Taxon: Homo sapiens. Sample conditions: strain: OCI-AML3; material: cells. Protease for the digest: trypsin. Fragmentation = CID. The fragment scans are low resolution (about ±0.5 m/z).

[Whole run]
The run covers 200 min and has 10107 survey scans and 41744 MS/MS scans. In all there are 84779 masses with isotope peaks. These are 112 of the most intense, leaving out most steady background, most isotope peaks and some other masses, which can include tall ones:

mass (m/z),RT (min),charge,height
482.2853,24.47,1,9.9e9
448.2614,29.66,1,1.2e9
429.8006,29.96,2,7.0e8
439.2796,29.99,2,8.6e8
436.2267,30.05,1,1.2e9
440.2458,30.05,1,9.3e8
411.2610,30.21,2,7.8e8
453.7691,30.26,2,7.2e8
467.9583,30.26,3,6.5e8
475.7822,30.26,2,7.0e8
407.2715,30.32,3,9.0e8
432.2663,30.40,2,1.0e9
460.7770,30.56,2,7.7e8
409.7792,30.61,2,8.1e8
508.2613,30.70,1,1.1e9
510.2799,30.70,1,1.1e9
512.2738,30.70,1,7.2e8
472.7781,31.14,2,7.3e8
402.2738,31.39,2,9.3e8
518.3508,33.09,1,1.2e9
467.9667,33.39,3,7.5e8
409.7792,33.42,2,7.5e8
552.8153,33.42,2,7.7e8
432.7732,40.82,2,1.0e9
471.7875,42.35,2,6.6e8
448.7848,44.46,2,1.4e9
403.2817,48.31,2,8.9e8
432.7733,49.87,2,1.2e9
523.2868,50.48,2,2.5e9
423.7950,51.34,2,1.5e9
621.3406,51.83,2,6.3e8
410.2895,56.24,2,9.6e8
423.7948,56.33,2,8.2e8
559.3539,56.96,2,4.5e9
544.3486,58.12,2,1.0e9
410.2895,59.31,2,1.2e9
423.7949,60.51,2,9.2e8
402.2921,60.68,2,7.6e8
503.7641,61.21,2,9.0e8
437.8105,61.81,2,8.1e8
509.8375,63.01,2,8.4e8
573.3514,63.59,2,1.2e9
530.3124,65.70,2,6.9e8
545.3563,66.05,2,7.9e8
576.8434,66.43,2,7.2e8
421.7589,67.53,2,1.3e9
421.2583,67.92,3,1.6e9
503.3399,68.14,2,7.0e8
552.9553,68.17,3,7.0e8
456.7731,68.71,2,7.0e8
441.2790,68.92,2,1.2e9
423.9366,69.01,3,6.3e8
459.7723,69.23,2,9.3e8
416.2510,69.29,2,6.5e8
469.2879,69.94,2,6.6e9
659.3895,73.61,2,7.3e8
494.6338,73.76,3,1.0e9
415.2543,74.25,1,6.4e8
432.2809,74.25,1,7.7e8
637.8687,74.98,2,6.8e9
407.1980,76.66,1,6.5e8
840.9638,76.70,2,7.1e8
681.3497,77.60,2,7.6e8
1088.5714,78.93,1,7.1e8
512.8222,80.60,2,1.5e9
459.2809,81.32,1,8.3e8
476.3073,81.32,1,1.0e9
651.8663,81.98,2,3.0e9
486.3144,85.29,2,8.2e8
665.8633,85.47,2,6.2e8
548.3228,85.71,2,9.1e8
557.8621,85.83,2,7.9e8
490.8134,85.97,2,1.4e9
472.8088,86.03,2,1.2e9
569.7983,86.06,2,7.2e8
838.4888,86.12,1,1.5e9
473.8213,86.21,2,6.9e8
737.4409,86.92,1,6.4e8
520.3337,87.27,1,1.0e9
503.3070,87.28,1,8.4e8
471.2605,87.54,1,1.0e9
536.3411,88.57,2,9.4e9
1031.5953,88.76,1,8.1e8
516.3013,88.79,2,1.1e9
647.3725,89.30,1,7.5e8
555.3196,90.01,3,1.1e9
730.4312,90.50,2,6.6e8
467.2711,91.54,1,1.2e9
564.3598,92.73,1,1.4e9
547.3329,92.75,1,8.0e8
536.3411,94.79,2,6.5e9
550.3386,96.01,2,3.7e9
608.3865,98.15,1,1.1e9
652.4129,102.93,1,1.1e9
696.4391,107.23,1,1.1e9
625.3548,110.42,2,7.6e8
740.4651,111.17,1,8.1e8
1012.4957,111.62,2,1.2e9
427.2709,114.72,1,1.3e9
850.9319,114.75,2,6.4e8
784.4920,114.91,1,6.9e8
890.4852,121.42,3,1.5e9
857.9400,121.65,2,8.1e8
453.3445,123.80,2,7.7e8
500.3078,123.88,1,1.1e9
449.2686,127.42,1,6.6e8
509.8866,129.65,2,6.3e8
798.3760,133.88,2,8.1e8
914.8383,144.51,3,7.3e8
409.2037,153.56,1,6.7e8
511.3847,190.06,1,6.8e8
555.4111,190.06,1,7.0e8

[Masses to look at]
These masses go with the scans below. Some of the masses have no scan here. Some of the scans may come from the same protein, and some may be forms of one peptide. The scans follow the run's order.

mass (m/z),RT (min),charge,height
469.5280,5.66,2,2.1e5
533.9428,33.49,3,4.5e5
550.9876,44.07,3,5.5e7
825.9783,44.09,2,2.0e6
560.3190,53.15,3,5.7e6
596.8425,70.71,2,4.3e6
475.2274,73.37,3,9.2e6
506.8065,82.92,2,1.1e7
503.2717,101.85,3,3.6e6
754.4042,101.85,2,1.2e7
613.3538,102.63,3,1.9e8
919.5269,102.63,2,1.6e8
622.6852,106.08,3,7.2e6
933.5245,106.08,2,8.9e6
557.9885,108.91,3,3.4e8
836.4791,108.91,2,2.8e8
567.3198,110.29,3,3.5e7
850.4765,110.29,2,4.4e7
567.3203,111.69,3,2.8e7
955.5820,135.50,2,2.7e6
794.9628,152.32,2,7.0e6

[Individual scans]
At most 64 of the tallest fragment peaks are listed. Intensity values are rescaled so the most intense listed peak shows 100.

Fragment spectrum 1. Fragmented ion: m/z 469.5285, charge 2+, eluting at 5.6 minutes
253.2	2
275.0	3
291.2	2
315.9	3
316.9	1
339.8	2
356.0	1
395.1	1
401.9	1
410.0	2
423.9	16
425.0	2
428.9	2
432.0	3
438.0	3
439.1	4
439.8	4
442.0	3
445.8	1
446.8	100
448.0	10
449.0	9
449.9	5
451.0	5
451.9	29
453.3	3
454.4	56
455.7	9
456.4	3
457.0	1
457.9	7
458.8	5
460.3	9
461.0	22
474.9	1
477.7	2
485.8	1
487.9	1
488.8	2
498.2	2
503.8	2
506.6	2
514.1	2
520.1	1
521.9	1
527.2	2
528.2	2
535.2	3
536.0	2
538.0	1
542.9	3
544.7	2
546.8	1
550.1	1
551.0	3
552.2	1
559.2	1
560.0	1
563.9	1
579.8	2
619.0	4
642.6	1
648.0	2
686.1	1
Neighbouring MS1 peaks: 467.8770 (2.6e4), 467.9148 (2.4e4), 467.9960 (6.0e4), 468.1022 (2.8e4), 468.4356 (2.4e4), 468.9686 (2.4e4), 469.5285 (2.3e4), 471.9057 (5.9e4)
Proposed peptides: no reliable match

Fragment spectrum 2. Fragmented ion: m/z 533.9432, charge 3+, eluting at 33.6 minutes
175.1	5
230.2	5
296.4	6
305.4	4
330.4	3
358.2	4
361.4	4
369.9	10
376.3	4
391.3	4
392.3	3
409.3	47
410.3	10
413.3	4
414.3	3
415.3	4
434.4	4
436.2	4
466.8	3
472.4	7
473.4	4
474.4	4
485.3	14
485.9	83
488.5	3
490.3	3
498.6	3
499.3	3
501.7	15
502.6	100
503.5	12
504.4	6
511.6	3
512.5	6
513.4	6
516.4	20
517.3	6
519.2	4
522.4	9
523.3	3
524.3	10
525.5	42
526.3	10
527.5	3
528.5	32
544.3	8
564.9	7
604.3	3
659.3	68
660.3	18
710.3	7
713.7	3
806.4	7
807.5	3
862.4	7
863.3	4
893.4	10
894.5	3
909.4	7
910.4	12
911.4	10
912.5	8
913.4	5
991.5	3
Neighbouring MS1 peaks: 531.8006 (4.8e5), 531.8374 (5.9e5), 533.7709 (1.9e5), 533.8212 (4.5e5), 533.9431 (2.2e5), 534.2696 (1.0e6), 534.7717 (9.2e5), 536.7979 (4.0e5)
Proposed peptides:
#1 K(tmt)NHEEEMNALR | 70%
What each peak is: 175.1 = y1, 330.4 = a1, 369.9 = b4++, 434.4 = b5++, 472.4 = b2, 604.3 = y5, 862.4 = y7, 863.3 = y7 isotope, 991.5 = y8

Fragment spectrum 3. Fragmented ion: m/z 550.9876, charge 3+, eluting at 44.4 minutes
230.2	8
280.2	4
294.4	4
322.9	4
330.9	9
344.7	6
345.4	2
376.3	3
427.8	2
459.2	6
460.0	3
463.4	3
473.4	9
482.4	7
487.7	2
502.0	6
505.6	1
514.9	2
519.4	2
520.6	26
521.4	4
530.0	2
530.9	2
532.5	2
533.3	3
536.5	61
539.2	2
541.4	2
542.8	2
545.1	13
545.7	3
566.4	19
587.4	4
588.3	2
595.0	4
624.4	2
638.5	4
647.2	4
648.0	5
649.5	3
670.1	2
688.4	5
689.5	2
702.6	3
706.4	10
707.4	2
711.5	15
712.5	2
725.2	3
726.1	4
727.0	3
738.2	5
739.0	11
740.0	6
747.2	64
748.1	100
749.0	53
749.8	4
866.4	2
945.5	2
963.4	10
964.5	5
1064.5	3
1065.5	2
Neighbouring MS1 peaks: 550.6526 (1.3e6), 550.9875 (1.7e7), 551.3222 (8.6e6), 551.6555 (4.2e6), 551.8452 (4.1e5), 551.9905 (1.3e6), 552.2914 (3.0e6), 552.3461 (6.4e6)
Proposed peptides:
#1 (tmt)-K(tmt)TPC(cam)GEGSK(tmt) | 99%
What each peak is: 294.4 = b1++, 376.3 = y1, 463.4 = y2, 473.4 = b4++ or y7-H2O++, 482.4 = y7++, 502.0 = b5++, 520.6 = y3, 521.4 = y3 isotope, 545.1 = precursor-H2O+++, 566.4 = b6++, 587.4 = b1, 588.3 = b1 isotope, 595.0 = b7++, 638.5 = b8++, 649.5 = y4, 688.4 = b2, 689.5 = b2 isotope, 706.4 = y5, 707.4 = y5 isotope, 866.4 = y6, 963.4 = y7, 964.5 = y7 isotope, 1064.5 = y8, 1065.5 = y8 isotope

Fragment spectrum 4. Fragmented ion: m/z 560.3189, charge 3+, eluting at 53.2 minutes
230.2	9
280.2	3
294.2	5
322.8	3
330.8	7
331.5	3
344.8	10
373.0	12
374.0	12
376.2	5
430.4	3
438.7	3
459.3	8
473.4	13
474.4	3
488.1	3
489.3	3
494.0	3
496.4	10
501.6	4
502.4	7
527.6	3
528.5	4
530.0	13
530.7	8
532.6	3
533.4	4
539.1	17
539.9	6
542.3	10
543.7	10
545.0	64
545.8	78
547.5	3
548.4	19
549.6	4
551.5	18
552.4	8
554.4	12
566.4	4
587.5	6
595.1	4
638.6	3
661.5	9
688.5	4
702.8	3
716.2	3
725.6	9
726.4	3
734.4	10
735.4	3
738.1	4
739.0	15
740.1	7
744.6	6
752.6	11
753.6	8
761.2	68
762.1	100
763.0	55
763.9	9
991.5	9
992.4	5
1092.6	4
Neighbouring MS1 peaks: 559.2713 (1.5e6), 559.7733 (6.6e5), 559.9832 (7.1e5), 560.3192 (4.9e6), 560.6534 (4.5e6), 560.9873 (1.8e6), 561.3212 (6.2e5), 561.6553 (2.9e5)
Proposed peptides:
#1 (tmt)-K(tmt)TPC(cam)GEGS(fo)K(tmt) | 40%
What each peak is: 344.8 = b2++, 376.2 = y1, 473.4 = b4++ or y2-H2O, 496.4 = y7++, 548.4 = y3, 554.4 = precursor-H2O+++, 566.4 = b6++, 587.5 = b1, 595.1 = b7++, 688.5 = b2, 734.4 = y5, 735.4 = y5 isotope, 991.5 = y7, 992.4 = y7 isotope, 1092.6 = y8

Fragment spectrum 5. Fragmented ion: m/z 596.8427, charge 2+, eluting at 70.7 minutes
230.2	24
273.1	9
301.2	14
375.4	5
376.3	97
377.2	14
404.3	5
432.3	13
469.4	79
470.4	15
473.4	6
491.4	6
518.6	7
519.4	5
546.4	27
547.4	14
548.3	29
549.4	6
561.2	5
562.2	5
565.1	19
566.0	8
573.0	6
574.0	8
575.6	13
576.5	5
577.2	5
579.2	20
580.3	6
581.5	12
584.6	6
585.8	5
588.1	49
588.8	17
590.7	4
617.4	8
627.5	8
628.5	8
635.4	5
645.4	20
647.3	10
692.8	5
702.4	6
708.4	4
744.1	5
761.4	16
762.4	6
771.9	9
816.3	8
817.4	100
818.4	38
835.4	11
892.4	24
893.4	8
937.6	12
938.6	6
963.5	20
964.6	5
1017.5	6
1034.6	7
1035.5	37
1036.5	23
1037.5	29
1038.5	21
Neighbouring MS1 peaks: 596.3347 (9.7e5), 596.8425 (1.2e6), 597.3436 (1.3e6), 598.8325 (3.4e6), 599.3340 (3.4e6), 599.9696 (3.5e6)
Proposed peptides:
#1 (tmt)-AMNVGDK(tmt) | 99%
What each peak is: 273.1 = a1, 301.2 = b1, 376.3 = y1, 377.2 = y1 isotope, 404.3 = a2, 432.3 = b2, 491.4 = y2, 546.4 = b3, 548.3 = y3, 549.4 = y3 isotope, 588.1 = precursor-H2O++, 617.4 = a4, 645.4 = b4, 647.3 = y4, 702.4 = b5, 761.4 = y5, 762.4 = y5 isotope, 817.4 = b6, 818.4 = b6 isotope, 892.4 = y6, 893.4 = y6 isotope

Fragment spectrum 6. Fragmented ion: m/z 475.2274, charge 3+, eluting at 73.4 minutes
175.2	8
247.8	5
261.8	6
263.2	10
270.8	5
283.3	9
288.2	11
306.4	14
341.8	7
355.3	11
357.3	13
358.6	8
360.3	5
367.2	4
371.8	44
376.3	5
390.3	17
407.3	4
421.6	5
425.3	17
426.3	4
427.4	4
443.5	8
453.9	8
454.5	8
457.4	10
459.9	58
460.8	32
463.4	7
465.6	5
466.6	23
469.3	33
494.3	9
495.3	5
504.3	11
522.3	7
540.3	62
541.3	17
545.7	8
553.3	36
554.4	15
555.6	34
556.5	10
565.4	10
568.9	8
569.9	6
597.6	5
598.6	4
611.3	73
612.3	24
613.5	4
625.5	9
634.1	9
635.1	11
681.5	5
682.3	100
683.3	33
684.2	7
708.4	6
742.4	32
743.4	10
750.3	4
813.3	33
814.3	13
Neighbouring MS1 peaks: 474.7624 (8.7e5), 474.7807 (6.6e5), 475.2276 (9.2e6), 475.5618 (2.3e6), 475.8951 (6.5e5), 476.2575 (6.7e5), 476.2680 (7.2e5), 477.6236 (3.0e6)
Proposed peptides:
#1 (tmt)-C(cam)YEMAS(fo)HLR | 90%
What each peak is: 175.2 = y1, 270.8 = y4++, 288.2 = y2, 306.4 = y5++, 371.8 = y6++, 390.3 = b1, 425.3 = y3, 426.3 = y3 isotope, 469.3 = precursor-H2O+++, 522.3 = y4-H2O, 540.3 = y4, 541.3 = y4 isotope, 553.3 = b2, 554.4 = b2 isotope, 568.9 = b7++, 611.3 = y5, 612.3 = y5 isotope, 625.5 = b8++, 682.3 = b3, 683.3 = b3 isotope, 742.4 = y6, 743.4 = y6 isotope, 813.3 = b4, 814.3 = b4 isotope

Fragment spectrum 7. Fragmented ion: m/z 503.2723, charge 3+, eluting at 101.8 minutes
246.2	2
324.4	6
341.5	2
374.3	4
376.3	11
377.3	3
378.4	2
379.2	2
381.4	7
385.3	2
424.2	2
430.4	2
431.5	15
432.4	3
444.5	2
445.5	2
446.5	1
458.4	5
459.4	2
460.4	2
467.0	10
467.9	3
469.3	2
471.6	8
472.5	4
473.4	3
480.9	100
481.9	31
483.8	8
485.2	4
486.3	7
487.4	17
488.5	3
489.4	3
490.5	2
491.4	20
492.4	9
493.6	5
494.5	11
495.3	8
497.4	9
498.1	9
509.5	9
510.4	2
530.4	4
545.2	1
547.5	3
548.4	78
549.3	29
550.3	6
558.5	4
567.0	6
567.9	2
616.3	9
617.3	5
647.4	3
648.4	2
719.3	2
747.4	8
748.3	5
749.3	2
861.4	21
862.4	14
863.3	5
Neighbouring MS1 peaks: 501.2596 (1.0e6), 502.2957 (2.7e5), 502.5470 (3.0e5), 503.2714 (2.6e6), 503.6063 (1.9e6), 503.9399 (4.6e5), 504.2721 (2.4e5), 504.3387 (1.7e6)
Against scan 5, the neutral mass is about 315.12 Da heavier. Recurring here: that scan's y1, y2, y3 and y4. Shifted by that mass: that scan's b1 to 616.3 (b3 here), b2 to 747.4 (b4 here), b3 to 861.4 (b5 here).
Proposed peptides:
#1 (tmt)-EWAMNVGDK(tmt) | 99%
What each peak is: 324.4 = y4++, 374.3 = b4++, 376.3 = y1, 377.3 = y1 isotope, 381.4 = y5++, 431.5 = b5++, 480.9 = b6++, 491.4 = y2, 492.4 = y2 isotope, 497.4 = precursor-H2O+++, 509.5 = b7++, 530.4 = y3-H2O, 548.4 = y3, 549.3 = y3 isotope, 616.3 = b3, 617.3 = b3 isotope, 647.4 = y4, 648.4 = y4 isotope, 747.4 = b4, 748.3 = b4 isotope, 861.4 = b5, 862.4 = b5 isotope

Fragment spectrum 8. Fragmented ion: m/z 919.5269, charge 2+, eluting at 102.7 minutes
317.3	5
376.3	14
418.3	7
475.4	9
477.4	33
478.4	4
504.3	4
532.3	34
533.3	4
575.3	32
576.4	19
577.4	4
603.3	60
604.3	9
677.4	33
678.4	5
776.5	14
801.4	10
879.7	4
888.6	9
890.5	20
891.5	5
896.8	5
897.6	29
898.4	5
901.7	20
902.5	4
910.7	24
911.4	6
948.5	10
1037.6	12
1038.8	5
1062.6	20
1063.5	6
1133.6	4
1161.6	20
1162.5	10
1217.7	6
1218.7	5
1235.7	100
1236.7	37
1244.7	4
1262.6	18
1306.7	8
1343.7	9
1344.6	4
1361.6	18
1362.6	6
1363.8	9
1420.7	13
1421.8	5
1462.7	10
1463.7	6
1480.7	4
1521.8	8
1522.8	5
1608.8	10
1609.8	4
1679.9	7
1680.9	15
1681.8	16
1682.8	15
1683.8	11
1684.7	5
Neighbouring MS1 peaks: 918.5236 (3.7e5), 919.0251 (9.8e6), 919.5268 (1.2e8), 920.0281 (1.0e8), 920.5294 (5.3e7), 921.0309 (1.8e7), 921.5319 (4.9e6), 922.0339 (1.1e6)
Proposed peptides:
#1 (tmt)-STGGAPTFNVTVTK(tmt) | 99%
What each peak is: 317.3 = b1, 376.3 = y1, 418.3 = b2, 475.4 = b3, 477.4 = y2, 478.4 = y2 isotope, 504.3 = a4, 532.3 = b4, 533.3 = b4 isotope, 575.3 = a5, 576.4 = y3, 577.4 = y3 isotope, 603.3 = b5, 604.3 = b5 isotope, 677.4 = y4, 678.4 = y4 isotope, 776.5 = y5, 801.4 = b7, 890.5 = y6, 891.5 = y6 isotope, 910.7 = precursor-H2O++, 948.5 = b8, 1037.6 = y7, 1038.8 = y7 isotope, 1062.6 = b9, 1063.5 = b9 isotope, 1133.6 = a10, 1161.6 = b10, 1162.5 = b10 isotope, 1217.7 = y9-H2O, 1235.7 = y9, 1236.7 = y9 isotope, 1244.7 = b11-H2O, 1262.6 = b11, 1306.7 = y10, 1343.7 = b12-H2O, 1361.6 = b12, 1362.6 = b12 isotope, 1363.8 = y11, 1420.7 = y12, 1421.8 = y12 isotope, 1462.7 = b13, 1463.7 = b13 isotope, 1521.8 = y13, 1522.8 = y13 isotope

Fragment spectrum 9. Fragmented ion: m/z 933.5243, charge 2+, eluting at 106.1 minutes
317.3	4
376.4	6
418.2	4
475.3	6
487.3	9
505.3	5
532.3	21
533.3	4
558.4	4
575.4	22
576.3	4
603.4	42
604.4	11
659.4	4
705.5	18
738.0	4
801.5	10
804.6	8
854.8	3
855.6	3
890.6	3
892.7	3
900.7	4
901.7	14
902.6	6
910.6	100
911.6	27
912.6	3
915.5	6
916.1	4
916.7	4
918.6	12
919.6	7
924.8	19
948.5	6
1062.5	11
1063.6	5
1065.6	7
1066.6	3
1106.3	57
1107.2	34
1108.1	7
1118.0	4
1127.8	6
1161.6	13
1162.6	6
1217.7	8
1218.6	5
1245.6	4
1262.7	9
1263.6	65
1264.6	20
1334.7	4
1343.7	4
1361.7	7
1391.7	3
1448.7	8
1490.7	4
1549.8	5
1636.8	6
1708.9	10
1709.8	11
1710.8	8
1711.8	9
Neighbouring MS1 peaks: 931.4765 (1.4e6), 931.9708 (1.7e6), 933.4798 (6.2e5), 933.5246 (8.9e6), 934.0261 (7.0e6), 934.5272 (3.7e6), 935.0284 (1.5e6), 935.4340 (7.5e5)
Relative to scan 8, the neutral mass is about 27.99 Da heavier. Recurring here: that scan's b5, b7, b8, b9, b10, b11, b12 and y1. Shifted by that mass: scan 8's b13 to 1490.7, y2 to 505.3, y3 to 604.4, y4 to 705.5, y5 to 804.6.
Proposed peptides:
#1 (tmt)-STGGAPTFNVTVT(fo)K(tmt) | 90%
What each peak is: 317.3 = b1, 376.4 = y1, 418.2 = b2, 475.3 = b3, 487.3 = y2-H2O, 505.3 = y2, 532.3 = b4, 533.3 = b4 isotope, 575.4 = a5, 603.4 = b5, 604.4 = y3, 705.5 = y4, 801.5 = b7, 804.6 = y5, 918.6 = y6, 919.6 = y6 isotope, 924.8 = precursor-H2O++, 948.5 = b8, 1062.5 = b9, 1063.6 = b9 isotope, 1065.6 = y7, 1066.6 = y7 isotope, 1161.6 = b10, 1162.6 = b10 isotope, 1245.6 = b11-NH3, 1262.7 = b11, 1263.6 = y9, 1264.6 = y9 isotope, 1334.7 = y10, 1343.7 = b12-H2O, 1361.7 = b12, 1391.7 = y11, 1448.7 = y12, 1490.7 = b13, 1549.8 = y13

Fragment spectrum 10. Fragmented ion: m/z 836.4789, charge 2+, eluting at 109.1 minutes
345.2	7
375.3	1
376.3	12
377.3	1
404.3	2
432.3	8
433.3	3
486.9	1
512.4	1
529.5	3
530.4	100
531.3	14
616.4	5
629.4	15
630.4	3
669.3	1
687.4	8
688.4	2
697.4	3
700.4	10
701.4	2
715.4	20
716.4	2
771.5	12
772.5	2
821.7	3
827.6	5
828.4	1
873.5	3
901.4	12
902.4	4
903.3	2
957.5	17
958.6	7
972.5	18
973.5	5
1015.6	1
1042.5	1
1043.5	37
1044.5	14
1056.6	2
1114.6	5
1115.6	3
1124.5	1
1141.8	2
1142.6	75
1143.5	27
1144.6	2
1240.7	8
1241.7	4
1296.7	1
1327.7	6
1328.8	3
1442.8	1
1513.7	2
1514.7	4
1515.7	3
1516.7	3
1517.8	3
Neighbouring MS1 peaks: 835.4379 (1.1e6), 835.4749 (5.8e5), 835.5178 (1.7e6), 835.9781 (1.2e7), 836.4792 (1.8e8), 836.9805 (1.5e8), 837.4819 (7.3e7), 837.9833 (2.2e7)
Proposed peptides:
#1 (tmt)-DSPSVWAAVPGK(tmt) | 99%
What each peak is: 345.2 = b1, 376.3 = y1, 377.3 = y1 isotope, 404.3 = a2, 432.3 = b2, 433.3 = y2, 530.4 = y3, 531.3 = y3 isotope, 616.4 = b4, 629.4 = y4, 630.4 = y4 isotope, 687.4 = a5, 697.4 = b5-H2O, 700.4 = y5, 701.4 = y5 isotope, 715.4 = b5, 716.4 = b5 isotope, 771.5 = y6, 772.5 = y6 isotope, 827.6 = precursor-H2O++, 873.5 = a6, 901.4 = b6, 902.4 = b6 isotope, 957.5 = y7, 958.6 = y7 isotope, 972.5 = b7, 973.5 = b7 isotope, 1043.5 = b8, 1044.5 = b8 isotope, 1056.6 = y8, 1114.6 = a9, 1124.5 = b9-H2O, 1142.6 = b9, 1143.5 = b9 isotope, 1240.7 = y10, 1241.7 = y10 isotope, 1296.7 = b11, 1327.7 = y11, 1328.8 = y11 isotope

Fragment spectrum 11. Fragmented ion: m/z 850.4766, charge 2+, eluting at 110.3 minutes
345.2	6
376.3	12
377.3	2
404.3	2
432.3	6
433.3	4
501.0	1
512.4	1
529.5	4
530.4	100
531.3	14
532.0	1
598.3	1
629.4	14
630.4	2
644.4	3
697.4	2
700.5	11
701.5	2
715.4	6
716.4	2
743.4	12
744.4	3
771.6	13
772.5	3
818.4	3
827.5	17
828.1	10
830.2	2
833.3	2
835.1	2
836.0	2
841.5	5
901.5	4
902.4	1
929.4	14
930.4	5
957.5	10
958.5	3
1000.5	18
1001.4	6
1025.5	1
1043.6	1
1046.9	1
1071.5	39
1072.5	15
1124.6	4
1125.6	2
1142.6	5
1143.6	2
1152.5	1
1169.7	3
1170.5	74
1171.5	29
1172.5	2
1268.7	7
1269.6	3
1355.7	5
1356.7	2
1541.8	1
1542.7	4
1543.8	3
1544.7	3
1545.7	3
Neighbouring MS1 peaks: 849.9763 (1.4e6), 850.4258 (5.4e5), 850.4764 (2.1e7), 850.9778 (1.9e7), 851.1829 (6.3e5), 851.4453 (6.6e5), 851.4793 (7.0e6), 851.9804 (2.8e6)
Against scan 10, this peptide measures about 28.00 Da heavier. Recurring here: that scan's b2, y1, y2, y3, y4, y5, y6 and y7. Moved by the same mass: scan 10's b4 to 644.4, b5 to 743.4, b6 to 929.4, b7 to 1000.5, b8 to 1071.5.
Proposed peptides:
#1 (tmt)-DSPS(fo)VWAAVPGK(tmt) | 85%
What each peak is: 345.2 = b1, 376.3 = y1, 377.3 = y1 isotope, 404.3 = a2, 432.3 = b2, 433.3 = y2, 530.4 = y3, 531.3 = y3 isotope, 629.4 = y4, 630.4 = y4 isotope, 644.4 = b4, 700.5 = y5, 701.5 = y5 isotope, 715.4 = a5, 743.4 = b5, 744.4 = b5 isotope, 771.6 = y6, 772.5 = y6 isotope, 841.5 = precursor-H2O++, 901.5 = a6, 929.4 = b6, 930.4 = b6 isotope, 957.5 = y7, 958.5 = y7 isotope, 1000.5 = b7, 1001.4 = b7 isotope, 1071.5 = b8, 1072.5 = b8 isotope, 1142.6 = a9, 1170.5 = b9, 1171.5 = b9 isotope, 1268.7 = y10, 1269.6 = y10 isotope, 1355.7 = y11, 1356.7 = y11 isotope

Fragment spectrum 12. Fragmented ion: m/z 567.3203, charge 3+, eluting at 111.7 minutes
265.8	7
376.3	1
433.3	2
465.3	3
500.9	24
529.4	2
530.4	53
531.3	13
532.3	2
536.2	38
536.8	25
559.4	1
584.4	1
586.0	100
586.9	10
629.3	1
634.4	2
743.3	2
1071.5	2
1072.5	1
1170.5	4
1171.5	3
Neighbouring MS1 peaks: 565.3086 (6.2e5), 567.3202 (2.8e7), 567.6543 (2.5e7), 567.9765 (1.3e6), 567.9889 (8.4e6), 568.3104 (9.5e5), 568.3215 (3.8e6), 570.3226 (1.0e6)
The same neutral mass as scan 11, in a different charge state. A modification may sit on another residue here, which would move the fragments between the two sites. Recurring here: that scan's b5, b8, b9, y1, y2, y3 and y4.
Proposed peptides:
#1 (tmt)-DS(fo)PSVWAAVPGK(tmt) | 80%
#2 (tmt)-DSPS(fo)VWAAVPGK(tmt) | 10%
What each peak is (first sequence): 265.8 = y3++, 376.3 = y1, 433.3 = y2, 465.3 = b6++, 500.9 = b7++, 530.4 = y3, 531.3 = y3 isotope, 536.2 = b8++, 586.0 = b9++, 629.3 = y4, 634.4 = b10++, 743.3 = b5, 1071.5 = b8, 1072.5 = b8 isotope, 1170.5 = b9, 1171.5 = b9 isotope

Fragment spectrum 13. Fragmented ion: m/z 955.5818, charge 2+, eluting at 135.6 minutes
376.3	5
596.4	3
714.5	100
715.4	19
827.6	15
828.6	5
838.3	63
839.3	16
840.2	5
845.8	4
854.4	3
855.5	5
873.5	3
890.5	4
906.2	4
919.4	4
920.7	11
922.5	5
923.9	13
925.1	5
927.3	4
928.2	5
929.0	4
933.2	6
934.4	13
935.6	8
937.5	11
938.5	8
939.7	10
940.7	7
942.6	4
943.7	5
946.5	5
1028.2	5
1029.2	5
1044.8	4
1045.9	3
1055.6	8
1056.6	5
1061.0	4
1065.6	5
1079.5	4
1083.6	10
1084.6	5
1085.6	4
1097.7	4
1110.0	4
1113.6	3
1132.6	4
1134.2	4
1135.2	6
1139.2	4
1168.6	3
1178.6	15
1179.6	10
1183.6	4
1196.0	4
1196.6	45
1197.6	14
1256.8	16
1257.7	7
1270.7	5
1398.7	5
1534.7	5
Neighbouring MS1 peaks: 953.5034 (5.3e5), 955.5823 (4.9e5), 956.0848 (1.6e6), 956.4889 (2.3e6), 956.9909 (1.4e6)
Proposed peptides:
#1 VTLVVGASQDIIPQLK(tmt) | 99%
What each peak is: 376.3 = y1, 714.5 = y4, 715.4 = y4 isotope, 827.6 = y5, 828.6 = y5 isotope, 906.2 = y15++, 922.5 = y6-H2O, 942.6 = a10, 946.5 = precursor-H2O++, 1055.6 = y7, 1056.6 = y7 isotope, 1065.6 = b11-H2O, 1083.6 = b11, 1084.6 = b11 isotope, 1168.6 = a12, 1178.6 = b12-H2O, 1183.6 = y8, 1196.6 = b12, 1197.6 = b12 isotope, 1270.7 = y9, 1534.7 = b15

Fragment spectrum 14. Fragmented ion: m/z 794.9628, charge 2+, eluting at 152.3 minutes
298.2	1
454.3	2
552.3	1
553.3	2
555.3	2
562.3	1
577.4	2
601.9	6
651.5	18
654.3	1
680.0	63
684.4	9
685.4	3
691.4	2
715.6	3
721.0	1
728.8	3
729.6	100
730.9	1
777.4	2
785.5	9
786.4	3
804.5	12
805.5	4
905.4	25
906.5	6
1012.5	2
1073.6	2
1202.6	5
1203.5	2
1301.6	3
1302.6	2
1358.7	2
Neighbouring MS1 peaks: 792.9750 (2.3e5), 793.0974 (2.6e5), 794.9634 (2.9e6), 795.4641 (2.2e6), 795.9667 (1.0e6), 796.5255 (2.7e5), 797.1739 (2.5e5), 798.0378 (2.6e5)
Proposed peptides:
#1 (tmt)-TFVNITPAEVGVL | 99%
What each peak is: 577.4 = b3, 684.4 = y7, 685.4 = y7 isotope, 785.5 = y8, 804.5 = b5, 805.5 = b5 isotope, 905.4 = b6, 906.5 = b6 isotope, 1073.6 = b8, 1202.6 = b9, 1203.5 = b9 isotope, 1301.6 = b10, 1302.6 = b10 isotope, 1358.7 = b11

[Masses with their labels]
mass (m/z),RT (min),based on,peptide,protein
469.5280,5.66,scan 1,no label,-
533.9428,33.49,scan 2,K(tmt)NHEEEMNALR (uncertain),"KRT14 (or a close relative), a contaminant, if the peptide is right"
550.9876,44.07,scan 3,(tmt)-K(tmt)TPC(cam)GEGSK(tmt),RPS20
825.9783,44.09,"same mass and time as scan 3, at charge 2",(tmt)-K(tmt)TPC(cam)GEGSK(tmt),RPS20
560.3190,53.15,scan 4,(tmt)-K(tmt)TPC(cam)GEGS(fo)K(tmt) (only a guess),"RPS20, if the peptide is right"
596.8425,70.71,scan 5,(tmt)-AMNVGDK(tmt),COMT
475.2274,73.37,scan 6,(tmt)-C(cam)YEMAS(fo)HLR,PFN1
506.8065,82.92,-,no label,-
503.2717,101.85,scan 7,(tmt)-EWAMNVGDK(tmt),COMT
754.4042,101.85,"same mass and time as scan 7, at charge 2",(tmt)-EWAMNVGDK(tmt),COMT
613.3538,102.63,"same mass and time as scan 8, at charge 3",(tmt)-STGGAPTFNVTVTK(tmt),PFN1
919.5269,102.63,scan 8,(tmt)-STGGAPTFNVTVTK(tmt),PFN1
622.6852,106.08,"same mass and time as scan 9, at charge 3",(tmt)-STGGAPTFNVTVT(fo)K(tmt),PFN1
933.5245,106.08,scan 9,(tmt)-STGGAPTFNVTVT(fo)K(tmt),PFN1
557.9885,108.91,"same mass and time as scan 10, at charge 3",(tmt)-DSPSVWAAVPGK(tmt),PFN1
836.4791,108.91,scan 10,(tmt)-DSPSVWAAVPGK(tmt),PFN1
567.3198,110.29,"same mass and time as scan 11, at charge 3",(tmt)-DSPS(fo)VWAAVPGK(tmt),PFN1
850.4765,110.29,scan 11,(tmt)-DSPS(fo)VWAAVPGK(tmt),PFN1
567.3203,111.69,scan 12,(tmt)-DS(fo)PSVWAAVPGK(tmt) (site uncertain),PFN1
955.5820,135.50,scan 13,VTLVVGASQDIIPQLK(tmt),COMT
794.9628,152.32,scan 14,(tmt)-TFVNITPAEVGVL,PFN1

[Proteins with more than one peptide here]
- Scans 5, 7 and 13: 3 peptides of Catechol O-methyltransferase (COMT, P21964). These scans cover residues 87-95 and 162-177 of its 271 residues.
- Scans 6, 8, 9, 10, 11, 12 and 14: 4 peptides of Profilin-1 (PFN1, P07737). These scans cover residues 27-51, 92-105 and 128-136 of its 140 residues.